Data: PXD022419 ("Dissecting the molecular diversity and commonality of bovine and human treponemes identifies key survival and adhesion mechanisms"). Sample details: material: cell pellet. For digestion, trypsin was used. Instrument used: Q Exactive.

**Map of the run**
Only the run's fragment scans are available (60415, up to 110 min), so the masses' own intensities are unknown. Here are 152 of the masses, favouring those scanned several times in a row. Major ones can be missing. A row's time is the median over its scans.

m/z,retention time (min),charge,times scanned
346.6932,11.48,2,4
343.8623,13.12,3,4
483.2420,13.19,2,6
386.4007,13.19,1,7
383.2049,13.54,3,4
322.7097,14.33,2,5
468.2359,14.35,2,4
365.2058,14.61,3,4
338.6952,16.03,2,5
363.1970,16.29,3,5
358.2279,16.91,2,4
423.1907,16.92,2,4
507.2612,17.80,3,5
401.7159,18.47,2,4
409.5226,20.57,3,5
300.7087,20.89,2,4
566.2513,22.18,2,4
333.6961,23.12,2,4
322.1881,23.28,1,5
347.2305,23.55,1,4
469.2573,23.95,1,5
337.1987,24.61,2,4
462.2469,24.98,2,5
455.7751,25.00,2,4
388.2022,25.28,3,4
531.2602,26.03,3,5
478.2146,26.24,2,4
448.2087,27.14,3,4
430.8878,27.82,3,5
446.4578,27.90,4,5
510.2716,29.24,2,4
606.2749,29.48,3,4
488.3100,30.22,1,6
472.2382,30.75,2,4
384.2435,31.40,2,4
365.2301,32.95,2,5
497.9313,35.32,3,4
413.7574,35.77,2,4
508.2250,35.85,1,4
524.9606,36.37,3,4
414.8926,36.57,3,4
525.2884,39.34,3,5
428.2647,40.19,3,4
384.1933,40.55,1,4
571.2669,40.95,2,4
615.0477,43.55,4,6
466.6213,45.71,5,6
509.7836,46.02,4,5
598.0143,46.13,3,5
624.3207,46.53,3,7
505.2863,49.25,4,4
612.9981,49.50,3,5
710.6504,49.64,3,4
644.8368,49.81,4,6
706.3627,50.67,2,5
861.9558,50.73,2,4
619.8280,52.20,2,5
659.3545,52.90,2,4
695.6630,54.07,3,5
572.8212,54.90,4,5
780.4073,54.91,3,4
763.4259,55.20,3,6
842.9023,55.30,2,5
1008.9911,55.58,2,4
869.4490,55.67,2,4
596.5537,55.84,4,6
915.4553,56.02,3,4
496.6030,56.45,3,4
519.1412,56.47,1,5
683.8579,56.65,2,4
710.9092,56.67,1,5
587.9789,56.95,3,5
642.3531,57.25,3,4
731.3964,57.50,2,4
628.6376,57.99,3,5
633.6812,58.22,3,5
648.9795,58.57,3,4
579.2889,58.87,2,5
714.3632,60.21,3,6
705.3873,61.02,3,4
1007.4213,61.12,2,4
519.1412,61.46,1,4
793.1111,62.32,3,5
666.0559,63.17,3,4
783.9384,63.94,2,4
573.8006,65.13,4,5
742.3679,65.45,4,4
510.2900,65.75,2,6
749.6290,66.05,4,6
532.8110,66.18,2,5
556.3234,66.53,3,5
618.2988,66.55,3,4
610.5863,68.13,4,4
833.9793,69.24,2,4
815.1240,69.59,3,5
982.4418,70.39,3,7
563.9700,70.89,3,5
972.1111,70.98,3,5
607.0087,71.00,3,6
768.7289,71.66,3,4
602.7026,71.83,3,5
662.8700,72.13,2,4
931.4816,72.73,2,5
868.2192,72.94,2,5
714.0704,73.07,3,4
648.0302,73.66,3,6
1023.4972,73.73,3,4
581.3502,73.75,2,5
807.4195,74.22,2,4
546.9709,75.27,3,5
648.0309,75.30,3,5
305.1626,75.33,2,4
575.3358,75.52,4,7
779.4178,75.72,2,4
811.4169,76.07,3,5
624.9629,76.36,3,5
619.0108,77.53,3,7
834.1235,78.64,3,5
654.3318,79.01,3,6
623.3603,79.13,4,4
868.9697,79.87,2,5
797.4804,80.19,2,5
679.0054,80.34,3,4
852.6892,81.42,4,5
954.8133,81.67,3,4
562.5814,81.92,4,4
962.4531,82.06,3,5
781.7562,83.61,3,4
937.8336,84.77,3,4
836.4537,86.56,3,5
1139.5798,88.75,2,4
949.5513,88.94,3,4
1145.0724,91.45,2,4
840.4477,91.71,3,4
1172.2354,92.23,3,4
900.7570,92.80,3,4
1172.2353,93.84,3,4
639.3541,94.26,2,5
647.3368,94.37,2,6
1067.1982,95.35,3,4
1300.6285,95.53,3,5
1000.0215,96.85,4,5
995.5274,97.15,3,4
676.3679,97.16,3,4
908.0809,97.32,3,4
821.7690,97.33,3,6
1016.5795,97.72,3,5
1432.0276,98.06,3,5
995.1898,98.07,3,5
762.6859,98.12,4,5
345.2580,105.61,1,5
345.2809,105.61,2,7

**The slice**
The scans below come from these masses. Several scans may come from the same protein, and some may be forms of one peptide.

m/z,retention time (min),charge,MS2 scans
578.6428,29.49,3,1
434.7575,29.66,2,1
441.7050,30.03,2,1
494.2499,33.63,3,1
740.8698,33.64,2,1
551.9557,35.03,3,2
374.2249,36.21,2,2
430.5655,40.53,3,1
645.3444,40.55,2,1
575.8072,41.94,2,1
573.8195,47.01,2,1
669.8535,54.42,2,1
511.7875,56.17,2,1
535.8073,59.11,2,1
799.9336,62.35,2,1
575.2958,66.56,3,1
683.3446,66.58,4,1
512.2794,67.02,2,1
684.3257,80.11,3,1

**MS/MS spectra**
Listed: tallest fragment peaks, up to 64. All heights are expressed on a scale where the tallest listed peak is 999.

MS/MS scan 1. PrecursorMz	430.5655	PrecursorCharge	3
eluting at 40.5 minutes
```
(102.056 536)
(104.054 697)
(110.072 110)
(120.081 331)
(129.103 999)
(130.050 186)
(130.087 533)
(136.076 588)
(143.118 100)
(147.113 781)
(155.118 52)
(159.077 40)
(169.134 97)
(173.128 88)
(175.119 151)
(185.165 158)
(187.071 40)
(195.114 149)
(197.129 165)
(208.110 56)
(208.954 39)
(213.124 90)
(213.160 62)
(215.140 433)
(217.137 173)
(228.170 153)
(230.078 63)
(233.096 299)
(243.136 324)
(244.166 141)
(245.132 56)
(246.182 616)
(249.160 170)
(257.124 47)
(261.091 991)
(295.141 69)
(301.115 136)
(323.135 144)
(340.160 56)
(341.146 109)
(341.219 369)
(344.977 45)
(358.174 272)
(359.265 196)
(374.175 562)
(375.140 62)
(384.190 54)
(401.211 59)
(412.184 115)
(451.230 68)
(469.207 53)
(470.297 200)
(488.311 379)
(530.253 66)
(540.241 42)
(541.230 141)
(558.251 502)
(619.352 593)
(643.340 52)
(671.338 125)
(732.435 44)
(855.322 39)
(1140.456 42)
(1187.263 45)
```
Putative IDs:
1) KNDAEIMEIVK, probability 0.99
Source protein: Cyclodeaminase/cyclohydrolase family protein (FUT82_13480, A0AAE6IVW3, Treponema phagedenis)
Identified fragments:
```
(102.056 536) "immonium E"
(104.054 697) "immonium M"
(110.072 110) "?"
(120.081 331) "?"
(129.103 999) "y1-H2O"
(130.050 186) "?"
(130.087 533) "y1-NH3"
(136.076 588) "?"
(143.118 100) "?"
(147.113 781) "y1"
(155.118 52) "?"
(159.077 40) "?"
(169.134 97) "?"
(173.128 88) "?"
(175.119 151) "?"
(185.165 158) "?"
(187.071 40) "?"
(195.114 149) "?"
(197.129 165) "?"
(208.110 56) "?"
(208.954 39) "?"
(213.124 90) "?"
(213.160 62) "?"
(215.140 433) "?"
(217.137 173) "?"
(228.170 153) "y2-H2O"
(230.078 63) "?"
(233.096 299) "?"
(243.136 324) "?"
(244.166 141) "?"
(245.132 56) "?"
(246.182 616) "y2"
(249.160 170) "?"
(257.124 47) "?"
(261.091 991) "?"
(295.141 69) "?"
(301.115 136) "int. NDA"
(323.135 144) "?"
(340.160 56) "b3-H2O"
(341.146 109) "b3-NH3"
(341.219 369) "?"
(344.977 45) "?"
(358.174 272) "b3"
(359.265 196) "y3"
(374.175 562) "int. EIM"
(375.140 62) "?"
(384.190 54) "?"
(401.211 59) "?"
(412.184 115) "b4-NH3"
(451.230 68) "?"
(469.207 53) "?"
(470.297 200) "y4-H2O"
(488.311 379) "y4"
(530.253 66) "?"
(540.241 42) "b5-H2O"
(541.230 141) "b5-NH3"
(558.251 502) "b5"
(619.352 593) "y5"
(643.340 52) "a6"
(671.338 125) "b6"
(732.435 44) "y6"
(855.322 39) "?"
(1140.456 42) "?"
(1187.263 45) "?"
```

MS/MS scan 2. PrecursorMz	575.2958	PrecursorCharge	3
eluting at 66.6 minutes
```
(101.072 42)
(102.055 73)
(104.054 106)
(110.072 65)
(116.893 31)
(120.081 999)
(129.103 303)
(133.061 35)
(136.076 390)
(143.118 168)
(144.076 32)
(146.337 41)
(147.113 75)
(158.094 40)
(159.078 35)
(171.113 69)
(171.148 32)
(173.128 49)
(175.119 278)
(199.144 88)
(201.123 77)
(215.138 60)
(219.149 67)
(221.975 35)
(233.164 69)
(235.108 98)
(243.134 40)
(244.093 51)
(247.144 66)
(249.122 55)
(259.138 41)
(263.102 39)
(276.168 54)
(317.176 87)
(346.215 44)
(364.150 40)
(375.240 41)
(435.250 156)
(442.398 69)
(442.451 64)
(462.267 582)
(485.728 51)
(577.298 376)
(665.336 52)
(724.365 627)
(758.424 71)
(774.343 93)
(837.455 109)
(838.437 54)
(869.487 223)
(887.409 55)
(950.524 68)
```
Putative IDs:
1) DQGKDVMLLFDSVTR, probability 0.99
Source protein: Flagellum-specific ATP synthase (fliI, A0A0B7GTG6, Treponema phagedenis)
Identified fragments:
```
(101.072 42) "immonium Q"
(102.055 73) "?"
(104.054 106) "immonium M"
(110.072 65) "?"
(116.893 31) "?"
(120.081 999) "immonium F"
(129.103 303) "?"
(133.061 35) "?"
(136.076 390) "?"
(143.118 168) "?"
(144.076 32) "?"
(146.337 41) "?"
(147.113 75) "?"
(158.094 40) "y1-NH3"
(159.078 35) "?"
(171.113 69) "?"
(171.148 32) "?"
(173.128 49) "int. VT-CO"
(175.119 278) "y1"
(199.144 88) "?"
(201.123 77) "int. VT"
(215.138 60) "?"
(219.149 67) "?"
(221.975 35) "?"
(233.164 69) "?"
(235.108 98) "int. FD-CO"
(243.134 40) "?"
(244.093 51) "b2"
(247.144 66) "?"
(249.122 55) "?"
(259.138 41) "y2-NH3"
(263.102 39) "int. FD"
(276.168 54) "y2"
(317.176 87) "?"
(346.215 44) "?"
(364.150 40) "?"
(375.240 41) "y3"
(435.250 156) "?"
(442.398 69) "?"
(442.451 64) "?"
(462.267 582) "y4"
(485.728 51) "?"
(577.298 376) "y5"
(665.336 52) "?"
(724.365 627) "y6"
(758.424 71) "?"
(774.343 93) "b7"
(837.455 109) "y7"
(838.437 54) "?"
(869.487 223) "?"
(887.409 55) "?"
(950.524 68) "y8"
```

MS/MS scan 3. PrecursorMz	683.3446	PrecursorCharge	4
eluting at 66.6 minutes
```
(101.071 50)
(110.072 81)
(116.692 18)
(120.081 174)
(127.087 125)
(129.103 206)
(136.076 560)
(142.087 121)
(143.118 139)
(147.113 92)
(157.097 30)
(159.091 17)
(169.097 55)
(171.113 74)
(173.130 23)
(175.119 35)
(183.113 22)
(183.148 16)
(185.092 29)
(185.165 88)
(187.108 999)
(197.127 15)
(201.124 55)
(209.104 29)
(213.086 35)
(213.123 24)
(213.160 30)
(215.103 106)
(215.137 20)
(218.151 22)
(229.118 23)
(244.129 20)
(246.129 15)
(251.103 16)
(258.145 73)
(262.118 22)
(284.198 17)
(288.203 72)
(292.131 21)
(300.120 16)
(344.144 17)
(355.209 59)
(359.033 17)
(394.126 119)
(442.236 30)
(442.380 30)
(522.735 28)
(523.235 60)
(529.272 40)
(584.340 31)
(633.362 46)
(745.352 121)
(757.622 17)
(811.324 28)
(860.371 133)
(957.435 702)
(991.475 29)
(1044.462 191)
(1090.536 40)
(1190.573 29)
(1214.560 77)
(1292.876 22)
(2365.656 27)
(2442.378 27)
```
Putative IDs:
1) DVYDDILDKGAVVIGISPDSESSHAK, probability 0.90
Source protein: thioredoxin-dependent peroxiredoxin (ygaF, A0A0B7H0Z3, Treponema phagedenis)
Identified fragments:
```
(101.071 50) "?"
(110.072 81) "immonium H"
(116.692 18) "?"
(120.081 174) "?"
(127.087 125) "?"
(129.103 206) "y1-H2O"
(136.076 560) "immonium Y"
(142.087 121) "?"
(143.118 139) "int. AV-CO"
(147.113 92) "y1"
(157.097 30) "int. SP-CO"
(159.091 17) "?"
(169.097 55) "?"
(171.113 74) "int. AV"
(173.130 23) "?"
(175.119 35) "?"
(183.113 22) "?"
(183.148 16) "?"
(185.092 29) "int. SP"
(185.165 88) "int. VI-CO"
(187.108 999) "a2"
(197.127 15) "?"
(201.124 55) "y2-NH3"
(209.104 29) "int. HA"
(213.086 35) "int. PD"
(213.123 24) "?"
(213.160 30) "int. VI"
(215.103 106) "b2"
(215.137 20) "?"
(218.151 22) "y2"
(229.118 23) "int. DI"
(244.129 20) "int. DK"
(246.129 15) "?"
(251.103 16) "?"
(258.145 73) "int. GIS"
(262.118 22) "?"
(284.198 17) "int. IGI"
(288.203 72) "?"
(292.131 21) "?"
(300.120 16) "int. SPD"
(344.144 17) "int. DDI"
(355.209 59) "y3"
(359.033 17) "?"
(394.126 119) "int. YDD"
(442.236 30) "y4"
(442.380 30) "?"
(522.735 28) "y10^2+"
(523.235 60) "?"
(529.272 40) "y5"
(584.340 31) "?"
(633.362 46) "?"
(745.352 121) "y7"
(757.622 17) "?"
(811.324 28) "?"
(860.371 133) "y8"
(957.435 702) "y9"
(991.475 29) "?"
(1044.462 191) "y10"
(1090.536 40) "?"
(1190.573 29) "?"
(1214.560 77) "y12"
(1292.876 22) "?"
(2365.656 27) "?"
(2442.378 27) "?"
```

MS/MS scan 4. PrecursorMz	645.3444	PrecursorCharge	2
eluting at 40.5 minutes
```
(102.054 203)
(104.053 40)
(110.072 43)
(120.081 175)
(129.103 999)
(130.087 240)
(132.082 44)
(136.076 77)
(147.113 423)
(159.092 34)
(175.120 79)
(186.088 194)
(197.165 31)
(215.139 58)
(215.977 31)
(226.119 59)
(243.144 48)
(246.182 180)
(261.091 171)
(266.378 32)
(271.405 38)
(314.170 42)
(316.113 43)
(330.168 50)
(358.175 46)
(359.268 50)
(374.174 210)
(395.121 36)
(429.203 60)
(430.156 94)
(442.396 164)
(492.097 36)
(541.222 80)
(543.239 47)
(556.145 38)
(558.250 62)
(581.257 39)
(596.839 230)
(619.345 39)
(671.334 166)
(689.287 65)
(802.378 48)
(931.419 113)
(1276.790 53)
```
The same neutral mass as scan 1, in a different charge state and at about the same time. Shared peaks include that scan's b3, b5, b6, y1, y2, y3 and y5.
Putative IDs:
1) KNDAEIMEIVK, probability 0.99
Source protein: Cyclodeaminase/cyclohydrolase family protein (FUT82_13480, A0AAE6IVW3, Treponema phagedenis)
Identified fragments:
```
(102.054 203) "immonium E"
(104.053 40) "immonium M"
(110.072 43) "?"
(120.081 175) "?"
(129.103 999) "y1-H2O"
(130.087 240) "y1-NH3"
(132.082 44) "?"
(136.076 77) "?"
(147.113 423) "y1"
(159.092 34) "?"
(175.120 79) "?"
(186.088 194) "?"
(197.165 31) "?"
(215.139 58) "?"
(215.977 31) "?"
(226.119 59) "b2-NH3"
(243.144 48) "b2"
(246.182 180) "y2"
(261.091 171) "?"
(266.378 32) "?"
(271.405 38) "?"
(314.170 42) "int. AEI"
(316.113 43) "int. DAE"
(330.168 50) "?"
(358.175 46) "b3"
(359.268 50) "y3"
(374.174 210) "int. EIM"
(395.121 36) "?"
(429.203 60) "b4"
(430.156 94) "int. NDAE"
(442.396 164) "?"
(492.097 36) "?"
(541.222 80) "b5-NH3"
(543.239 47) "?"
(556.145 38) "?"
(558.250 62) "b5"
(581.257 39) "?"
(596.839 230) "?"
(619.345 39) "y5"
(671.334 166) "b6"
(689.287 65) "?"
(802.378 48) "b7"
(931.419 113) "b8"
(1276.790 53) "?"
```

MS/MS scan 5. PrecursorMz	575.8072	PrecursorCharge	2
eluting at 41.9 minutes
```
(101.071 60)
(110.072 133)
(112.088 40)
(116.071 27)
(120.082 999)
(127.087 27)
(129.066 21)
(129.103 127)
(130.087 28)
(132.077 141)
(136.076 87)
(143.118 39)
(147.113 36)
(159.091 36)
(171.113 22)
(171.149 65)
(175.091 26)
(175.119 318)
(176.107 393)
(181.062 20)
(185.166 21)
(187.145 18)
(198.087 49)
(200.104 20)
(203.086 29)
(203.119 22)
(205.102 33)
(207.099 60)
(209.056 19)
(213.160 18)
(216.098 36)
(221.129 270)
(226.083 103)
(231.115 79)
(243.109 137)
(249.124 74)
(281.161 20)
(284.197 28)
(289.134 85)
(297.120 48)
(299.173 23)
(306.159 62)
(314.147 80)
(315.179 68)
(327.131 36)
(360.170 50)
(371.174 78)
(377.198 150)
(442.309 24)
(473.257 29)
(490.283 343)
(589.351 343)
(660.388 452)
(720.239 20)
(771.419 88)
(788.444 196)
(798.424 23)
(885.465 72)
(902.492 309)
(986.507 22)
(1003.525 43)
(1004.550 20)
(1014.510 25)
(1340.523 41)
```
Putative IDs:
1) FTNQAVLAMR, probability 0.99
Source protein: Flagellum-specific ATP synthase (fliI, A0A0B7GTG6, Treponema phagedenis)
Identified fragments:
```
(101.071 60) "immonium Q"
(110.072 133) "?"
(112.088 40) "immonium R-NH3"
(116.071 27) "?"
(120.082 999) "immonium F"
(127.087 27) "?"
(129.066 21) "?"
(129.103 127) "?"
(130.087 28) "?"
(132.077 141) "?"
(136.076 87) "?"
(143.118 39) "int. AV-CO"
(147.113 36) "?"
(159.091 36) "?"
(171.113 22) "int. AV"
(171.149 65) "?"
(175.091 26) "int. AM-CO"
(175.119 318) "y1"
(176.107 393) "?"
(181.062 20) "?"
(185.166 21) "int. VL-CO"
(187.145 18) "?"
(198.087 49) "int. TN-H2O"
(200.104 20) "int. QA"
(203.086 29) "int. AM"
(203.119 22) "?"
(205.102 33) "?"
(207.099 60) "?"
(209.056 19) "?"
(213.160 18) "int. VL"
(216.098 36) "int. TN"
(221.129 270) "a2"
(226.083 103) "?"
(231.115 79) "b2-H2O"
(243.109 137) "int. NQ"
(249.124 74) "b2"
(281.161 20) "?"
(284.197 28) "int. AVL"
(289.134 85) "y2-NH3"
(297.120 48) "?"
(299.173 23) "int. QAV"
(306.159 62) "y2"
(314.147 80) "int. NQA"
(315.179 68) "?"
(327.131 36) "?"
(360.170 50) "y3-NH3"
(371.174 78) "?"
(377.198 150) "y3"
(442.309 24) "?"
(473.257 29) "y4-NH3"
(490.283 343) "y4"
(589.351 343) "y5"
(660.388 452) "y6"
(720.239 20) "?"
(771.419 88) "y7-NH3"
(788.444 196) "y7"
(798.424 23) "?"
(885.465 72) "y8-NH3"
(902.492 309) "y8"
(986.507 22) "y9-NH3"
(1003.525 43) "y9"
(1004.550 20) "?"
(1014.510 25) "?"
(1340.523 41) "?"
```

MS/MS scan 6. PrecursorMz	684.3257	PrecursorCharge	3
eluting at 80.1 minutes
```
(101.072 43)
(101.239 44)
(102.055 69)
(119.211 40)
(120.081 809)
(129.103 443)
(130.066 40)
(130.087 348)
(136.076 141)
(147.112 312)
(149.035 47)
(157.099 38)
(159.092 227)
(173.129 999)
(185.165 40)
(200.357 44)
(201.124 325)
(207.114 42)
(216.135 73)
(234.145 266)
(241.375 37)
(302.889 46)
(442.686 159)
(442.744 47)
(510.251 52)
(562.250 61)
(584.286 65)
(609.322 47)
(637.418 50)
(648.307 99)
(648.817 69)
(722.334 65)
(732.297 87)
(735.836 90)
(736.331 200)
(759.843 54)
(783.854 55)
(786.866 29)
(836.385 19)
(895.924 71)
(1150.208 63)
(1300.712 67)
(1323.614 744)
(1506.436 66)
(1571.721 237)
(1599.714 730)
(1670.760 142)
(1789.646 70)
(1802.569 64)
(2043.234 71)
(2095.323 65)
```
Putative IDs: no confident match

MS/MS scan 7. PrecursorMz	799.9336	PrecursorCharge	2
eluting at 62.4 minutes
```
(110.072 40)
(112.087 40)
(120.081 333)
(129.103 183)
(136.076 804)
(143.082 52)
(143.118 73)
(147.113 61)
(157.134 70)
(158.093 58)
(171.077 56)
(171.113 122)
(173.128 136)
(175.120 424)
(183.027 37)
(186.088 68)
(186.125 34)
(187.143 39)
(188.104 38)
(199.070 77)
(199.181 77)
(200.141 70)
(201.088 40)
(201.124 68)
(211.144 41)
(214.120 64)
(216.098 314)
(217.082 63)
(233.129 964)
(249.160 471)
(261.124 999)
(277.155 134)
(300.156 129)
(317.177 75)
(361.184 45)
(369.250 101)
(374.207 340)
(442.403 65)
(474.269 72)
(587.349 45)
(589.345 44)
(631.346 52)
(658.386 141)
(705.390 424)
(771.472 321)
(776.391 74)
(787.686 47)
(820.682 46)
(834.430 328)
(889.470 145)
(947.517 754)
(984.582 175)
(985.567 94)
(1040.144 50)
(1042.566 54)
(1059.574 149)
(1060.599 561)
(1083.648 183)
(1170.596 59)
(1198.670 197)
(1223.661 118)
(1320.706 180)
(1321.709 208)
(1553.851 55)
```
Putative IDs:
1) NTNADVNVIALIGER, probability 0.99
Source protein: Flagellum-specific ATP synthase (fliI, A0A0B7GTG6, Treponema phagedenis)
Identified fragments:
```
(110.072 40) "?"
(112.087 40) "immonium R-NH3"
(120.081 333) "?"
(129.103 183) "?"
(136.076 804) "?"
(143.082 52) "?"
(143.118 73) "?"
(147.113 61) "?"
(157.134 70) "?"
(158.093 58) "y1-NH3"
(171.077 56) "?"
(171.113 122) "?"
(173.128 136) "?"
(175.120 424) "y1"
(183.027 37) "?"
(186.088 68) "?"
(186.125 34) "?"
(187.143 39) "?"
(188.104 38) "a2"
(199.070 77) "b2-NH3"
(199.181 77) "?"
(200.141 70) "?"
(201.088 40) "?"
(201.124 68) "?"
(211.144 41) "?"
(214.120 64) "?"
(216.098 314) "b2"
(217.082 63) "?"
(233.129 964) "?"
(249.160 471) "?"
(261.124 999) "?"
(277.155 134) "?"
(300.156 129) "?"
(317.177 75) "?"
(361.184 45) "y3"
(369.250 101) "?"
(374.207 340) "?"
(442.403 65) "?"
(474.269 72) "y4"
(587.349 45) "y5"
(589.345 44) "?"
(631.346 52) "?"
(658.386 141) "y6"
(705.390 424) "?"
(771.472 321) "y7"
(776.391 74) "?"
(787.686 47) "?"
(820.682 46) "?"
(834.430 328) "?"
(889.470 145) "?"
(947.517 754) "?"
(984.582 175) "y9"
(985.567 94) "?"
(1040.144 50) "?"
(1042.566 54) "?"
(1059.574 149) "?"
(1060.599 561) "?"
(1083.648 183) "y10"
(1170.596 59) "?"
(1198.670 197) "y11"
(1223.661 118) "?"
(1320.706 180) "?"
(1321.709 208) "?"
(1553.851 55) "?"
```
Further peaks fit a co-eluting peptide: YIPYIIETSAGLTR, charge 2, m/z 798.94; its peaks: b2 277.155, b3 374.207, y7 705.390, y8 834.430, y9 947.517, y10 1060.599, y11 1223.661, y12 1320.706, b12 1321.709

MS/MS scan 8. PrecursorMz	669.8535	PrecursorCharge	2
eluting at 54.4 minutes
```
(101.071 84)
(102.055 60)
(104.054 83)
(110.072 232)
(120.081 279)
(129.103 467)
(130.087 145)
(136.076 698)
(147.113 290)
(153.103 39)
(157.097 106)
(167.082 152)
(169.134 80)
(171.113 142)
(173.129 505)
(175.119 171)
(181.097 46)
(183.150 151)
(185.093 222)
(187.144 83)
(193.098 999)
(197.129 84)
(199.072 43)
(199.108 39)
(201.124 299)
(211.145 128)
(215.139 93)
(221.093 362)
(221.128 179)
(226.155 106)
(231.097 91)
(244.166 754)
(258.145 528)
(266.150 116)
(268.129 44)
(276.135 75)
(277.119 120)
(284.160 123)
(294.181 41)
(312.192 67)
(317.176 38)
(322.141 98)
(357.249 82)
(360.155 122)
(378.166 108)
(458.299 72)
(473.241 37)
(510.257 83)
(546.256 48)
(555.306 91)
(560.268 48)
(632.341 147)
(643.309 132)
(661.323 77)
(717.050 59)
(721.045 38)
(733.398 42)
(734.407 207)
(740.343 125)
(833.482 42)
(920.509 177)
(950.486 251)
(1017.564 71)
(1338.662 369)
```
Putative IDs:
1) GYTPSVFETLPK, probability 0.99
Source protein: Flagellum-specific ATP synthase (fliI, A0A0B7GTG6, Treponema phagedenis)
Identified fragments:
```
(101.071 84) "?"
(102.055 60) "immonium E"
(104.054 83) "?"
(110.072 232) "?"
(120.081 279) "immonium F"
(129.103 467) "y1-H2O"
(130.087 145) "y1-NH3"
(136.076 698) "immonium Y"
(147.113 290) "y1"
(153.103 39) "?"
(157.097 106) "int. PS-CO"
(167.082 152) "int. PS-H2O"
(169.134 80) "?"
(171.113 142) "int. TP-CO"
(173.129 505) "?"
(175.119 171) "?"
(181.097 46) "int. TP-H2O"
(183.150 151) "int. LP-CO"
(185.093 222) "int. PS"
(187.144 83) "int. TL-CO"
(193.098 999) "a2"
(197.129 84) "int. TL-H2O"
(199.072 43) "?"
(199.108 39) "int. TP"
(201.124 299) "?"
(211.145 128) "int. LP"
(215.139 93) "int. TL"
(221.093 362) "b2"
(221.128 179) "?"
(226.155 106) "y2-H2O"
(231.097 91) "int. ET"
(244.166 754) "y2"
(258.145 528) "?"
(266.150 116) "int. PSV-H2O"
(268.129 44) "?"
(276.135 75) "?"
(277.119 120) "int. FE"
(284.160 123) "int. PSV"
(294.181 41) "int. TLP-H2O"
(312.192 67) "int. TLP"
(317.176 38) "?"
(322.141 98) "b3"
(357.249 82) "y3"
(360.155 122) "int. FET-H2O"
(378.166 108) "int. FET"
(458.299 72) "y4"
(473.241 37) "?"
(510.257 83) "?"
(546.256 48) "?"
(555.306 91) "?"
(560.268 48) "?"
(632.341 147) "y11-H2O^2+"
(643.309 132) "?"
(661.323 77) "int. PSVFET"
(717.050 59) "?"
(721.045 38) "?"
(733.398 42) "?"
(734.407 207) "y6"
(740.343 125) "?"
(833.482 42) "y7"
(920.509 177) "y8"
(950.486 251) "?"
(1017.564 71) "y9"
(1338.662 369) "?"
```
Further peaks fit a co-eluting peptide: SLGMPITEFSEK, charge 2, m/z 669.84; its peaks: b2 201.124, b3 258.145, y4 510.257, y6 740.343, y8 950.486

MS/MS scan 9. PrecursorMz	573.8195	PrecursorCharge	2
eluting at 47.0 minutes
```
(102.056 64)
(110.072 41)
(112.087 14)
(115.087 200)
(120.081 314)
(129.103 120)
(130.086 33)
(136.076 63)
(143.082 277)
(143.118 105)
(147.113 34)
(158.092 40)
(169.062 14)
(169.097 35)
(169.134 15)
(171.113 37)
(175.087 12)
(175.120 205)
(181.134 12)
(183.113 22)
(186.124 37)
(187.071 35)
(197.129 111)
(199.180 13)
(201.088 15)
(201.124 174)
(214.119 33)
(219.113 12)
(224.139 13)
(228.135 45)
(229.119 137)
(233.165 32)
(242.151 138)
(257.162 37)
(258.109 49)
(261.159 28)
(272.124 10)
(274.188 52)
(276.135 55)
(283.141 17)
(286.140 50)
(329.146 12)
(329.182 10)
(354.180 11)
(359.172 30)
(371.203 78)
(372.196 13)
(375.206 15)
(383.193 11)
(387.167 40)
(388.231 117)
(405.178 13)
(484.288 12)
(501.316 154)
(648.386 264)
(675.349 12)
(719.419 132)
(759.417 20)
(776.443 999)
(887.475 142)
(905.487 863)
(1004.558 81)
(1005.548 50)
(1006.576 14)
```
Putative IDs:
1) AAVEGAFLNVR, probability 0.99
Source protein: Cyclodeaminase/cyclohydrolase family protein (FUT82_13480, A0AAE6IVW3, Treponema phagedenis)
Identified fragments:
```
(102.056 64) "immonium E"
(110.072 41) "?"
(112.087 14) "immonium R-NH3"
(115.087 200) "a2"
(120.081 314) "immonium F"
(129.103 120) "?"
(130.086 33) "?"
(136.076 63) "?"
(143.082 277) "b2"
(143.118 105) "int. AV-CO"
(147.113 34) "?"
(158.092 40) "y1-NH3"
(169.062 14) "int. EG-H2O"
(169.097 35) "?"
(169.134 15) "?"
(171.113 37) "int. AV"
(175.087 12) "?"
(175.120 205) "y1"
(181.134 12) "?"
(183.113 22) "?"
(186.124 37) "int. NV-CO"
(187.071 35) "int. EG"
(197.129 111) "?"
(199.180 13) "?"
(201.088 15) "?"
(201.124 174) "int. VE-CO"
(214.119 33) "int. NV"
(219.113 12) "int. AF"
(224.139 13) "b3-H2O"
(228.135 45) "int. LN"
(229.119 137) "int. VE"
(233.165 32) "int. FL-CO"
(242.151 138) "b3"
(257.162 37) "y2-NH3"
(258.109 49) "int. EGA"
(261.159 28) "int. FL"
(272.124 10) "?"
(274.188 52) "y2"
(276.135 55) "int. GAF"
(283.141 17) "?"
(286.140 50) "int. VEG"
(329.146 12) "?"
(329.182 10) "?"
(354.180 11) "?"
(359.172 30) "?"
(371.203 78) "y3-NH3"
(372.196 13) "?"
(375.206 15) "int. FLN"
(383.193 11) "?"
(387.167 40) "?"
(388.231 117) "y3"
(405.178 13) "int. EGAF"
(484.288 12) "y4-NH3"
(501.316 154) "y4"
(648.386 264) "y5"
(675.349 12) "?"
(719.419 132) "y6"
(759.417 20) "?"
(776.443 999) "y7"
(887.475 142) "y8-H2O"
(905.487 863) "y8"
(1004.558 81) "y9"
(1005.548 50) "?"
(1006.576 14) "?"
```

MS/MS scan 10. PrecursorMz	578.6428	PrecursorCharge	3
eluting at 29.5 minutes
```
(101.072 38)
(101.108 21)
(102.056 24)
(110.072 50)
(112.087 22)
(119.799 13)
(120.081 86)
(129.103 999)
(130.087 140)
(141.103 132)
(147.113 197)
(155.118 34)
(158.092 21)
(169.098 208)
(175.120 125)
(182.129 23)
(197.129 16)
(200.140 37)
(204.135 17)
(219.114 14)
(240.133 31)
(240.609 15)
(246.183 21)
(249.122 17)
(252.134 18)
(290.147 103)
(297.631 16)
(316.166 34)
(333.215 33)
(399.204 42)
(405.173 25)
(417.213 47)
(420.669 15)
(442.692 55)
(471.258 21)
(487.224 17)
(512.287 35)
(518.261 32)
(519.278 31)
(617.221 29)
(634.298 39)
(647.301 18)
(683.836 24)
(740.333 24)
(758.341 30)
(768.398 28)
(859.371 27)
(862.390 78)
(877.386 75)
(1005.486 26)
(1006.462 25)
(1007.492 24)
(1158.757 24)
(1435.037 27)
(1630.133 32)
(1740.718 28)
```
Putative IDs:
1) KAPAFTLKNEDGESVK, probability 0.99
Source protein: thioredoxin-dependent peroxiredoxin (ygaF, A0A0B7H0Z3, Treponema phagedenis)
Identified fragments:
```
(101.072 38) "?"
(101.108 21) "a1"
(102.056 24) "immonium E"
(110.072 50) "?"
(112.087 22) "?"
(119.799 13) "?"
(120.081 86) "immonium F"
(129.103 999) "y1-H2O"
(130.087 140) "y1-NH3"
(141.103 132) "?"
(147.113 197) "y1"
(155.118 34) "?"
(158.092 21) "?"
(169.098 208) "?"
(175.120 125) "?"
(182.129 23) "b2-H2O"
(197.129 16) "?"
(200.140 37) "b2"
(204.135 17) "?"
(219.114 14) "?"
(240.133 31) "int. APA"
(240.609 15) "?"
(246.183 21) "y2"
(249.122 17) "?"
(252.134 18) "?"
(290.147 103) "?"
(297.631 16) "?"
(316.166 34) "int. PAF"
(333.215 33) "y3"
(399.204 42) "?"
(405.173 25) "?"
(417.213 47) "int. PAFT"
(420.669 15) "?"
(442.692 55) "?"
(471.258 21) "?"
(487.224 17) "?"
(512.287 35) "?"
(518.261 32) "?"
(519.278 31) "y5"
(617.221 29) "?"
(634.298 39) "y6"
(647.301 18) "?"
(683.836 24) "y12^2+"
(740.333 24) "?"
(758.341 30) "?"
(768.398 28) "?"
(859.371 27) "y8-H2O"
(862.390 78) "?"
(877.386 75) "y8"
(1005.486 26) "y9"
(1006.462 25) "?"
(1007.492 24) "?"
(1158.757 24) "?"
(1435.037 27) "?"
(1630.133 32) "?"
(1740.718 28) "?"
```

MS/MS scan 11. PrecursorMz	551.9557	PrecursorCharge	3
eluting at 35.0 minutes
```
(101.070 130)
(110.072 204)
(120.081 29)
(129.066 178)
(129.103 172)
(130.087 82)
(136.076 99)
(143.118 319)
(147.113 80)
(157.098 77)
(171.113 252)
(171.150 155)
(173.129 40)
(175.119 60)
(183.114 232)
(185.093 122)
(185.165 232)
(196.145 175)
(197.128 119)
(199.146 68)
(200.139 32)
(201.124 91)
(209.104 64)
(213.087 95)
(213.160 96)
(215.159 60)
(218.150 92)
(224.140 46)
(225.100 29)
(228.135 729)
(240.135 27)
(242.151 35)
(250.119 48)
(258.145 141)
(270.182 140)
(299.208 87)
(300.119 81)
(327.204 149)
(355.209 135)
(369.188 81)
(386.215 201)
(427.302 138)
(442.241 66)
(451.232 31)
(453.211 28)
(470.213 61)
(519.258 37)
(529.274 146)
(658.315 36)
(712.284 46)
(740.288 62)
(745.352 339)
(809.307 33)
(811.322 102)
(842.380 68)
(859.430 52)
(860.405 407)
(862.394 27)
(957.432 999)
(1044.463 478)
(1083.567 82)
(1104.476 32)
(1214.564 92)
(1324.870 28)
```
Relative to scan 3, this peptide measures about 1076.50 Da lighter. Shared peaks include scan 3's y2, y3, y4, y5, y7, y9, y10 and y12.
Putative IDs:
1) GAVVIGISPDSESSHAK, probability 0.99
Source protein: thioredoxin-dependent peroxiredoxin (ygaF, A0A0B7H0Z3, Treponema phagedenis)
Identified fragments:
```
(101.070 130) "a2"
(110.072 204) "immonium H"
(120.081 29) "?"
(129.066 178) "b2"
(129.103 172) "y1-H2O"
(130.087 82) "y1-NH3"
(136.076 99) "?"
(143.118 319) "int. AV-CO"
(147.113 80) "y1"
(157.098 77) "int. SP-CO"
(171.113 252) "int. AV"
(171.150 155) "int. VV-CO"
(173.129 40) "?"
(175.119 60) "?"
(183.114 232) "?"
(185.093 122) "int. SP"
(185.165 232) "int. VI-CO"
(196.145 175) "?"
(197.128 119) "?"
(199.146 68) "int. VV"
(200.139 32) "a3"
(201.124 91) "y2-NH3"
(209.104 64) "int. HA"
(213.087 95) "int. PD"
(213.160 96) "int. VI"
(215.159 60) "?"
(218.150 92) "y2"
(224.140 46) "?"
(225.100 29) "int. SH"
(228.135 729) "b3"
(240.135 27) "int. GIS-H2O"
(242.151 35) "?"
(250.119 48) "?"
(258.145 141) "int. GIS"
(270.182 140) "int. AVV"
(299.208 87) "a4"
(300.119 81) "int. SPD"
(327.204 149) "b4"
(355.209 135) "y3"
(369.188 81) "?"
(386.215 201) "?"
(427.302 138) "?"
(442.241 66) "y4"
(451.232 31) "?"
(453.211 28) "?"
(470.213 61) "y9-H2O^2+"
(519.258 37) "?"
(529.274 146) "y5"
(658.315 36) "y6"
(712.284 46) "?"
(740.288 62) "?"
(745.352 339) "y7"
(809.307 33) "?"
(811.322 102) "?"
(842.380 68) "?"
(859.430 52) "?"
(860.405 407) "?"
(862.394 27) "?"
(957.432 999) "y9"
(1044.463 478) "y10"
(1083.567 82) "?"
(1104.476 32) "?"
(1214.564 92) "y12"
(1324.870 28) "?"
```

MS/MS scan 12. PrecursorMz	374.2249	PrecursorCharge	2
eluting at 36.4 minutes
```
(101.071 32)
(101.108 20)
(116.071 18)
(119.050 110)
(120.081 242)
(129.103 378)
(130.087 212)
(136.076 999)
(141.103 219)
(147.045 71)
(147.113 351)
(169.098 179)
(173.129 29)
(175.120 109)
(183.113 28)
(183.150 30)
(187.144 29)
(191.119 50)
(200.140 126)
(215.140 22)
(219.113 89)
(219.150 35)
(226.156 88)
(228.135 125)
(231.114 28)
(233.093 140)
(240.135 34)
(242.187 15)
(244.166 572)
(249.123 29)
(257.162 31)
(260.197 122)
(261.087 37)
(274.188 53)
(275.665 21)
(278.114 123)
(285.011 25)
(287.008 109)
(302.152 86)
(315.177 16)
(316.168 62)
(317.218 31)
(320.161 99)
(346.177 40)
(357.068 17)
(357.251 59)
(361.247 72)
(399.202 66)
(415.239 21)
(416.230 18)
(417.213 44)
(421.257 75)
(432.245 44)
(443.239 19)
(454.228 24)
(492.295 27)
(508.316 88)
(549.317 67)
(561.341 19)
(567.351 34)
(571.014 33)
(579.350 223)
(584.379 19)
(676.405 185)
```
Putative IDs:
1) APAFTLK, probability 0.99
Source protein: thioredoxin-dependent peroxiredoxin (ygaF, A0A0B7H0Z3, Treponema phagedenis)
Identified fragments:
```
(101.071 32) "?"
(101.108 20) "immonium K"
(116.071 18) "?"
(119.050 110) "?"
(120.081 242) "immonium F"
(129.103 378) "y1-H2O"
(130.087 212) "y1-NH3"
(136.076 999) "?"
(141.103 219) "a2"
(147.045 71) "?"
(147.113 351) "y1"
(169.098 179) "b2"
(173.129 29) "?"
(175.120 109) "?"
(183.113 28) "?"
(183.150 30) "?"
(187.144 29) "?"
(191.119 50) "?"
(200.140 126) "?"
(215.140 22) "?"
(219.113 89) "?"
(219.150 35) "?"
(226.156 88) "?"
(228.135 125) "?"
(231.114 28) "?"
(233.093 140) "?"
(240.135 34) "b3"
(242.187 15) "y2-H2O"
(244.166 572) "?"
(249.123 29) "?"
(257.162 31) "?"
(260.197 122) "y2"
(261.087 37) "?"
(274.188 53) "?"
(275.665 21) "?"
(278.114 123) "?"
(285.011 25) "?"
(287.008 109) "?"
(302.152 86) "int. AFT-H2O"
(315.177 16) "?"
(316.168 62) "int. PAF"
(317.218 31) "?"
(320.161 99) "int. AFT"
(346.177 40) "?"
(357.068 17) "?"
(357.251 59) "?"
(361.247 72) "y3"
(399.202 66) "?"
(415.239 21) "?"
(416.230 18) "?"
(417.213 44) "int. PAFT"
(421.257 75) "?"
(432.245 44) "?"
(443.239 19) "?"
(454.228 24) "?"
(492.295 27) "?"
(508.316 88) "y4"
(549.317 67) "?"
(561.341 19) "y5-H2O"
(567.351 34) "?"
(571.014 33) "?"
(579.350 223) "y5"
(584.379 19) "?"
(676.405 185) "y6"
```

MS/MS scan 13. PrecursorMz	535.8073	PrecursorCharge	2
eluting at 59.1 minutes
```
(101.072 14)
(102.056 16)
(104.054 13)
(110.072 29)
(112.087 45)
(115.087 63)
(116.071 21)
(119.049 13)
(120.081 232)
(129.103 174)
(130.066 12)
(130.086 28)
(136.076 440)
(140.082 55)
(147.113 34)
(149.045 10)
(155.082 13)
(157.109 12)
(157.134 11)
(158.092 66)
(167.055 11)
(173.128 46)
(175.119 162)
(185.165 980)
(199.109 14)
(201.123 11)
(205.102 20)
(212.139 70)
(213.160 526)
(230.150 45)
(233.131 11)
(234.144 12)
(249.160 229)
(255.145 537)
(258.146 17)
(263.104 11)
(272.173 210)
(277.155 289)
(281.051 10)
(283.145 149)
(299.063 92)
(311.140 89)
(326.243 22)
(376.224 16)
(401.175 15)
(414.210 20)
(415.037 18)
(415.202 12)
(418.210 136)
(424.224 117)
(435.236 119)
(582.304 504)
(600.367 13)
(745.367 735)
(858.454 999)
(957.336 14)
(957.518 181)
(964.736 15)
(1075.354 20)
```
Putative IDs:
1) IVLYFYPR, probability 0.99
Source protein: thioredoxin-dependent peroxiredoxin (ygaF, A0A0B7H0Z3, Treponema phagedenis)
Identified fragments:
```
(101.072 14) "?"
(102.056 16) "?"
(104.054 13) "?"
(110.072 29) "?"
(112.087 45) "immonium R-NH3"
(115.087 63) "?"
(116.071 21) "?"
(119.049 13) "?"
(120.081 232) "immonium F"
(129.103 174) "?"
(130.066 12) "?"
(130.086 28) "?"
(136.076 440) "immonium Y"
(140.082 55) "?"
(147.113 34) "?"
(149.045 10) "?"
(155.082 13) "?"
(157.109 12) "y1-H2O"
(157.134 11) "?"
(158.092 66) "y1-NH3"
(167.055 11) "?"
(173.128 46) "?"
(175.119 162) "y1"
(185.165 980) "a2"
(199.109 14) "?"
(201.123 11) "?"
(205.102 20) "?"
(212.139 70) "?"
(213.160 526) "b2"
(230.150 45) "?"
(233.131 11) "?"
(234.144 12) "?"
(249.160 229) "int. LY-CO"
(255.145 537) "y2-NH3"
(258.146 17) "?"
(263.104 11) "?"
(272.173 210) "y2"
(277.155 289) "int. LY"
(281.051 10) "?"
(283.145 149) "y4-NH3^2+"
(299.063 92) "?"
(311.140 89) "int. YF"
(326.243 22) "b3"
(376.224 16) "int. VLY"
(401.175 15) "?"
(414.210 20) "?"
(415.037 18) "?"
(415.202 12) "?"
(418.210 136) "y3-NH3"
(424.224 117) "int. LYF"
(435.236 119) "y3"
(582.304 504) "y4"
(600.367 13) "?"
(745.367 735) "y5"
(858.454 999) "y6"
(957.336 14) "?"
(957.518 181) "y7"
(964.736 15) "?"
(1075.354 20) "?"
```

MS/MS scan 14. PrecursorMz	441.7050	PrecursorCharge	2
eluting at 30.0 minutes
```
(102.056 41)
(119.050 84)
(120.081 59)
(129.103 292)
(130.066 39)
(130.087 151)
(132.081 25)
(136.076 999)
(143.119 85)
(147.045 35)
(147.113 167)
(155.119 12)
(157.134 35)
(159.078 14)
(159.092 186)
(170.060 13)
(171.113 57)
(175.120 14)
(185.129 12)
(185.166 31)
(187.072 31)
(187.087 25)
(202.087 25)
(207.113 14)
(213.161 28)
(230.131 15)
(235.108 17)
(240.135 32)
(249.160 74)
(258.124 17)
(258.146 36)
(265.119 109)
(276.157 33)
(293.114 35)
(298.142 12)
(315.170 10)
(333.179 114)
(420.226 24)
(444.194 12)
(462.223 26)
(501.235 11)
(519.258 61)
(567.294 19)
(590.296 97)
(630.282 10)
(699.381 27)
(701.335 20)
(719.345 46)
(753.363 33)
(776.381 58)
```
Putative IDs:
1) YEAWGEK, probability 0.99
Source protein: thioredoxin-dependent peroxiredoxin (ygaF, A0A0B7H0Z3, Treponema phagedenis)
Identified fragments:
```
(102.056 41) "immonium E"
(119.050 84) "?"
(120.081 59) "?"
(129.103 292) "y1-H2O"
(130.066 39) "?"
(130.087 151) "y1-NH3"
(132.081 25) "?"
(136.076 999) "immonium Y"
(143.119 85) "?"
(147.045 35) "?"
(147.113 167) "y1"
(155.119 12) "?"
(157.134 35) "?"
(159.078 14) "int. GE-CO"
(159.092 186) "immonium W"
(170.060 13) "?"
(171.113 57) "?"
(175.120 14) "?"
(185.129 12) "?"
(185.166 31) "?"
(187.072 31) "int. GE"
(187.087 25) "?"
(202.087 25) "?"
(207.113 14) "?"
(213.161 28) "?"
(230.131 15) "int. AW-CO"
(235.108 17) "?"
(240.135 32) "?"
(249.160 74) "?"
(258.124 17) "int. AW"
(258.146 36) "y2-H2O"
(265.119 109) "a2"
(276.157 33) "y2"
(293.114 35) "b2"
(298.142 12) "?"
(315.170 10) "y3-H2O"
(333.179 114) "y3"
(420.226 24) "?"
(444.194 12) "?"
(462.223 26) "?"
(501.235 11) "?"
(519.258 61) "y4"
(567.294 19) "?"
(590.296 97) "y5"
(630.282 10) "?"
(699.381 27) "?"
(701.335 20) "y6-H2O"
(719.345 46) "y6"
(753.363 33) "?"
(776.381 58) "?"
```

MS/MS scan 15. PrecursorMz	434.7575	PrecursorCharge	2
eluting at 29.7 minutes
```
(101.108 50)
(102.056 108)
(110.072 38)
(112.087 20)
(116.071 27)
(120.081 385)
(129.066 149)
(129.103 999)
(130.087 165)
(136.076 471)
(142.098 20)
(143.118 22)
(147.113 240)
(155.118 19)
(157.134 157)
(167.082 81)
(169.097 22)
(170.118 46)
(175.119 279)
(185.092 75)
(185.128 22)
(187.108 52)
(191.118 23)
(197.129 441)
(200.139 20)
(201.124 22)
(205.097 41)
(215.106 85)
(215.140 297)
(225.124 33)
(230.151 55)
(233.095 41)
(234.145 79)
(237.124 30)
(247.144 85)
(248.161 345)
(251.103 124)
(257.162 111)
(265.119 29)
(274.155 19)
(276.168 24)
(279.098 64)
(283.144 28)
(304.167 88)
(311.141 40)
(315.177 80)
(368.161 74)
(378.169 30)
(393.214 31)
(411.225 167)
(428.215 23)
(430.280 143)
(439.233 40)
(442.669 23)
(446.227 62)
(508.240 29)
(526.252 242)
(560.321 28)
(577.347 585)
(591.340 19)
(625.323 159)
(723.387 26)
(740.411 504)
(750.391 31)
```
Putative IDs:
1) KYFGVVR, probability 0.98
Source protein: thioredoxin-dependent peroxiredoxin (ygaF, A0A0B7H0Z3, Treponema phagedenis)
Identified fragments:
```
(101.108 50) "a1"
(102.056 108) "?"
(110.072 38) "?"
(112.087 20) "immonium R-NH3"
(116.071 27) "?"
(120.081 385) "immonium F"
(129.066 149) "?"
(129.103 999) "?"
(130.087 165) "?"
(136.076 471) "immonium Y"
(142.098 20) "?"
(143.118 22) "?"
(147.113 240) "?"
(155.118 19) "?"
(157.134 157) "?"
(167.082 81) "?"
(169.097 22) "?"
(170.118 46) "?"
(175.119 279) "y1"
(185.092 75) "?"
(185.128 22) "?"
(187.108 52) "?"
(191.118 23) "?"
(197.129 441) "?"
(200.139 20) "?"
(201.124 22) "?"
(205.097 41) "?"
(215.106 85) "?"
(215.140 297) "?"
(225.124 33) "?"
(230.151 55) "?"
(233.095 41) "?"
(234.145 79) "?"
(237.124 30) "?"
(247.144 85) "?"
(248.161 345) "?"
(251.103 124) "?"
(257.162 111) "y2-NH3"
(265.119 29) "?"
(274.155 19) "b2-H2O"
(276.168 24) "?"
(279.098 64) "?"
(283.144 28) "?"
(304.167 88) "int. FGV"
(311.141 40) "?"
(315.177 80) "?"
(368.161 74) "int. YFG"
(378.169 30) "?"
(393.214 31) "?"
(411.225 167) "?"
(428.215 23) "?"
(430.280 143) "y4"
(439.233 40) "b3"
(442.669 23) "?"
(446.227 62) "?"
(508.240 29) "?"
(526.252 242) "?"
(560.321 28) "y5-NH3"
(577.347 585) "y5"
(591.340 19) "?"
(625.323 159) "?"
(723.387 26) "y6-NH3"
(740.411 504) "y6"
(750.391 31) "?"
```

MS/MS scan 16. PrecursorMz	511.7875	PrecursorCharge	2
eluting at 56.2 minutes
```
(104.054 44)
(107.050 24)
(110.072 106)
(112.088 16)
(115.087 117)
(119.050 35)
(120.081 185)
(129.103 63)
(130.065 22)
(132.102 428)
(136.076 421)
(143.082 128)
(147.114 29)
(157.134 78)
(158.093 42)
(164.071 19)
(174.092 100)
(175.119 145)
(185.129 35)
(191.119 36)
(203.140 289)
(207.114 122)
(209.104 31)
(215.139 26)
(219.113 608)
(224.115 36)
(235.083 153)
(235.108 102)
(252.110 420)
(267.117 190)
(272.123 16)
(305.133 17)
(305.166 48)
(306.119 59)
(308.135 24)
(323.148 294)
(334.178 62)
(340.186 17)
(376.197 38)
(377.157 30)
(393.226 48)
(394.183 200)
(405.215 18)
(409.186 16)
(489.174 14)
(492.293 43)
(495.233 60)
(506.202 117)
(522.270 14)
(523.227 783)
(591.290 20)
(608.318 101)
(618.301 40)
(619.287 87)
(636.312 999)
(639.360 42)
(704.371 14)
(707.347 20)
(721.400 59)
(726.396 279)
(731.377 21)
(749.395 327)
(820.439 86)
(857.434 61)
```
Putative IDs:
1) NHAAEILAAL, probability 0.99
Source protein: thioredoxin-dependent peroxiredoxin (ygaF, A0A0B7H0Z3, Treponema phagedenis)
Identified fragments:
```
(104.054 44) "?"
(107.050 24) "?"
(110.072 106) "immonium H"
(112.088 16) "?"
(115.087 117) "int. AA-CO"
(119.050 35) "?"
(120.081 185) "?"
(129.103 63) "?"
(130.065 22) "?"
(132.102 428) "y1"
(136.076 421) "?"
(143.082 128) "int. AA"
(147.114 29) "?"
(157.134 78) "?"
(158.093 42) "?"
(164.071 19) "?"
(174.092 100) "?"
(175.119 145) "?"
(185.129 35) "y2-H2O"
(191.119 36) "?"
(203.140 289) "y2"
(207.114 122) "?"
(209.104 31) "int. HA"
(215.139 26) "?"
(219.113 608) "?"
(224.115 36) "a2"
(235.083 153) "b2-NH3"
(235.108 102) "?"
(252.110 420) "b2"
(267.117 190) "?"
(272.123 16) "int. AAE"
(305.133 17) "b3-H2O"
(305.166 48) "?"
(306.119 59) "b3-NH3"
(308.135 24) "?"
(323.148 294) "b3"
(334.178 62) "?"
(340.186 17) "?"
(376.197 38) "?"
(377.157 30) "b4-NH3"
(393.226 48) "?"
(394.183 200) "b4"
(405.215 18) "?"
(409.186 16) "int. HAAE"
(489.174 14) "?"
(492.293 43) "?"
(495.233 60) "a5"
(506.202 117) "b5-NH3"
(522.270 14) "?"
(523.227 783) "b5"
(591.290 20) "?"
(608.318 101) "a6"
(618.301 40) "b6-H2O"
(619.287 87) "b6-NH3"
(636.312 999) "b6"
(639.360 42) "?"
(704.371 14) "?"
(707.347 20) "?"
(721.400 59) "a7"
(726.396 279) "?"
(731.377 21) "?"
(749.395 327) "b7"
(820.439 86) "b8"
(857.434 61) "?"
```
Further peaks fit a co-eluting peptide: YMSFVAFR, charge 2, m/z 510.75; its peaks: y1 175.119, y3 393.226, y4 492.293, y5 639.360, y6 726.396, y7 857.434

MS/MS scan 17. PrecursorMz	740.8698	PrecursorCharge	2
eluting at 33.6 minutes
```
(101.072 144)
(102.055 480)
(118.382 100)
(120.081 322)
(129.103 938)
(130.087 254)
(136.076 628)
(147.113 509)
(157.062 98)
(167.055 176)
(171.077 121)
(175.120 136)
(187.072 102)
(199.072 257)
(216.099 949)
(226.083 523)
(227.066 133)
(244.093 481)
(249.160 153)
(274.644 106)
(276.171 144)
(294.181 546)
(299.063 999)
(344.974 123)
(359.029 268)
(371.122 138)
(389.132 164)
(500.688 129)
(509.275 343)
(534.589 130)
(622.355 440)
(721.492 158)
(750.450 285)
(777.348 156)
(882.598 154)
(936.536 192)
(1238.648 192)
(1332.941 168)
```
Putative IDs:
1) NEDGESVKLSQFK, probability 0.99
Source protein: thioredoxin-dependent peroxiredoxin (ygaF, A0A0B7H0Z3, Treponema phagedenis)
Identified fragments:
```
(101.072 144) "immonium Q"
(102.055 480) "immonium E"
(118.382 100) "?"
(120.081 322) "immonium F"
(129.103 938) "y1-H2O"
(130.087 254) "y1-NH3"
(136.076 628) "?"
(147.113 509) "y1"
(157.062 98) "?"
(167.055 176) "?"
(171.077 121) "?"
(175.120 136) "?"
(187.072 102) "int. GE"
(199.072 257) "?"
(216.099 949) "a2"
(226.083 523) "b2-H2O"
(227.066 133) "b2-NH3"
(244.093 481) "b2"
(249.160 153) "?"
(274.644 106) "?"
(276.171 144) "y2-H2O"
(294.181 546) "y2"
(299.063 999) "?"
(344.974 123) "?"
(359.029 268) "?"
(371.122 138) "?"
(389.132 164) "int. DGES"
(500.688 129) "?"
(509.275 343) "y4"
(534.589 130) "?"
(622.355 440) "y5"
(721.492 158) "?"
(750.450 285) "y6"
(777.348 156) "?"
(882.598 154) "?"
(936.536 192) "?"
(1238.648 192) "?"
(1332.941 168) "?"
```

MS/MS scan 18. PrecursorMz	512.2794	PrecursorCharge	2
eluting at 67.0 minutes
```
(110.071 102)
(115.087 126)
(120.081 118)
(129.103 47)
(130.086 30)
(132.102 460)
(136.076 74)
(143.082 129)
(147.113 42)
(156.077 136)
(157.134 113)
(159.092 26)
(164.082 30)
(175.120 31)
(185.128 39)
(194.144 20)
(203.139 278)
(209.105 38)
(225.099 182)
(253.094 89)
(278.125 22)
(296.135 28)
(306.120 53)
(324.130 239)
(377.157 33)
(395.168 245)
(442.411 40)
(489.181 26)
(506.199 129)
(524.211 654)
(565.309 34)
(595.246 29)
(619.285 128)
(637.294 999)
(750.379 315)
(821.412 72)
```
Against scan 16, the neutral mass is about 0.98 Da heavier. Shared peaks include that scan's y1 and y2. Shifted by that mass: scan 16's b2 to 253.094, b3 to 324.130, b4 to 395.168, b5 to 524.211, b6 to 637.294.
Putative IDs:
1) N[Deamidated]HAAEILAAL, probability 0.99
Source protein: thioredoxin-dependent peroxiredoxin (ygaF, A0A0B7H0Z3, Treponema phagedenis)
Identified fragments:
```
(110.071 102) "immonium H"
(115.087 126) "int. AA-CO"
(120.081 118) "?"
(129.103 47) "?"
(130.086 30) "?"
(132.102 460) "y1"
(136.076 74) "?"
(143.082 129) "int. AA"
(147.113 42) "?"
(156.077 136) "?"
(157.134 113) "?"
(159.092 26) "?"
(164.082 30) "?"
(175.120 31) "?"
(185.128 39) "y2-H2O"
(194.144 20) "?"
(203.139 278) "y2"
(209.105 38) "int. HA"
(225.099 182) "a2"
(253.094 89) "b2"
(278.125 22) "?"
(296.135 28) "a3"
(306.120 53) "b3-H2O"
(324.130 239) "b3"
(377.157 33) "b4-H2O"
(395.168 245) "b4"
(442.411 40) "?"
(489.181 26) "?"
(506.199 129) "b5-H2O"
(524.211 654) "b5"
(565.309 34) "?"
(595.246 29) "?"
(619.285 128) "b6-H2O"
(637.294 999) "b6"
(750.379 315) "b7"
(821.412 72) "b8"
```

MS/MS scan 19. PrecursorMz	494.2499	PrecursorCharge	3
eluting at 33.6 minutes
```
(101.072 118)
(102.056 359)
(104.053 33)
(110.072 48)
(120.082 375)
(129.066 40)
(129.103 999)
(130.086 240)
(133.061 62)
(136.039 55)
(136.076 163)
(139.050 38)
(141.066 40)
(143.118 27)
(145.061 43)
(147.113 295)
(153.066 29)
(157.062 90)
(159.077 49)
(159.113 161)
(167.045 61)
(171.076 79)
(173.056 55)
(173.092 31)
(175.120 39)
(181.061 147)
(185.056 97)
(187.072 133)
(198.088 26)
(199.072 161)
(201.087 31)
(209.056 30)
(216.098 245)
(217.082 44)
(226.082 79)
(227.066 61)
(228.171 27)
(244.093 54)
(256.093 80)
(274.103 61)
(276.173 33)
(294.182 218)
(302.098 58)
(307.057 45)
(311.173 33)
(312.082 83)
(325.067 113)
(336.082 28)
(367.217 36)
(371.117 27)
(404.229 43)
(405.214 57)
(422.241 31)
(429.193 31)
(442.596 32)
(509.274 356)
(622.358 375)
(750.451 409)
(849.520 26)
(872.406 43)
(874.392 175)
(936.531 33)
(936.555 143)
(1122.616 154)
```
Same neutral mass as scan 17, at another charge and at about the same time. Recurring here: that scan's b2, y1, y2, y4, y5 and y6.
Putative IDs:
1) NEDGESVKLSQFK, probability 0.99
Source protein: thioredoxin-dependent peroxiredoxin (ygaF, A0A0B7H0Z3, Treponema phagedenis)
Identified fragments:
```
(101.072 118) "immonium Q"
(102.056 359) "immonium E"
(104.053 33) "?"
(110.072 48) "?"
(120.082 375) "immonium F"
(129.066 40) "?"
(129.103 999) "y1-H2O"
(130.086 240) "y1-NH3"
(133.061 62) "?"
(136.039 55) "?"
(136.076 163) "?"
(139.050 38) "?"
(141.066 40) "?"
(143.118 27) "?"
(145.061 43) "int. DG-CO"
(147.113 295) "y1"
(153.066 29) "?"
(157.062 90) "?"
(159.077 49) "int. GE-CO"
(159.113 161) "?"
(167.045 61) "?"
(171.076 79) "?"
(173.056 55) "int. DG"
(173.092 31) "?"
(175.120 39) "?"
(181.061 147) "?"
(185.056 97) "?"
(187.072 133) "int. GE"
(198.088 26) "?"
(199.072 161) "int. ES-H2O"
(201.087 31) "?"
(209.056 30) "?"
(216.098 245) "a2"
(217.082 44) "int. ES"
(226.082 79) "b2-H2O"
(227.066 61) "b2-NH3"
(228.171 27) "int. VK"
(244.093 54) "b2"
(256.093 80) "int. GES-H2O"
(274.103 61) "int. GES"
(276.173 33) "y2-H2O"
(294.182 218) "y2"
(302.098 58) "int. EDG"
(307.057 45) "?"
(311.173 33) "?"
(312.082 83) "?"
(325.067 113) "?"
(336.082 28) "?"
(367.217 36) "y6-NH3^2+"
(371.117 27) "?"
(404.229 43) "y3-H2O"
(405.214 57) "y3-NH3"
(422.241 31) "y3"
(429.193 31) "?"
(442.596 32) "?"
(509.274 356) "y4"
(622.358 375) "y5"
(750.451 409) "y6"
(849.520 26) "y7"
(872.406 43) "?"
(874.392 175) "?"
(936.531 33) "?"
(936.555 143) "y8"
(1122.616 154) "y10"
```

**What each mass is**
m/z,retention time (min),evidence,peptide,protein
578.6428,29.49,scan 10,KAPAFTLKNEDGESVK,ygaF
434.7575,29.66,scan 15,KYFGVVR,ygaF
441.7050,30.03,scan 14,YEAWGEK,ygaF
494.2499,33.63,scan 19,NEDGESVKLSQFK,ygaF
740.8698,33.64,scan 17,NEDGESVKLSQFK,ygaF
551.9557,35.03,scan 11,GAVVIGISPDSESSHAK,ygaF
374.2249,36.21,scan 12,APAFTLK,ygaF
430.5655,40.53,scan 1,KNDAEIMEIVK,Cyclodeaminase/cyclohydrolase family protein (A0AAE6IVW3)
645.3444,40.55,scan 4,KNDAEIMEIVK,Cyclodeaminase/cyclohydrolase family protein (A0AAE6IVW3)
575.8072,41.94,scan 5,FTNQAVLAMR,fliI
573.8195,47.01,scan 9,AAVEGAFLNVR,Cyclodeaminase/cyclohydrolase family protein (A0AAE6IVW3)
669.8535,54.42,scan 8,GYTPSVFETLPK,fliI
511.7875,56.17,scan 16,NHAAEILAAL,ygaF
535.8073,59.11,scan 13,IVLYFYPR,ygaF
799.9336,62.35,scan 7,NTNADVNVIALIGER,fliI
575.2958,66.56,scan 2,DQGKDVMLLFDSVTR,fliI
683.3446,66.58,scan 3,DVYDDILDKGAVVIGISPDSESSHAK,ygaF
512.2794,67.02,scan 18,N[Deamidated]HAAEILAAL,ygaF
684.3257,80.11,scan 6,no label,-

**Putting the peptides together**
- Scans 1, 4 and 9: 2 peptides of Cyclodeaminase/cyclohydrolase family protein (FUT82_13480, A0AAE6IVW3, Treponema phagedenis). These scans cover residues 156-166 and 194-204 of its 207 residues.
- Scans 2, 5, 7 and 8: 4 peptides of Flagellum-specific ATP synthase (fliI, A0A0B7GTG6, Treponema phagedenis). These scans cover residues 182-196, 246-260, 280-291 and 365-374 of its 478 residues.
- Scans 3, 10, 11, 12, 13, 14, 15, 16, 17, 18 and 19: 9 peptides of thioredoxin-dependent peroxiredoxin (ygaF, A0A0B7H0Z3, Treponema phagedenis). These scans cover residues 7-27, 31-38, 53-78, 101-107, 113-119 and 141-150 of its 150 residues.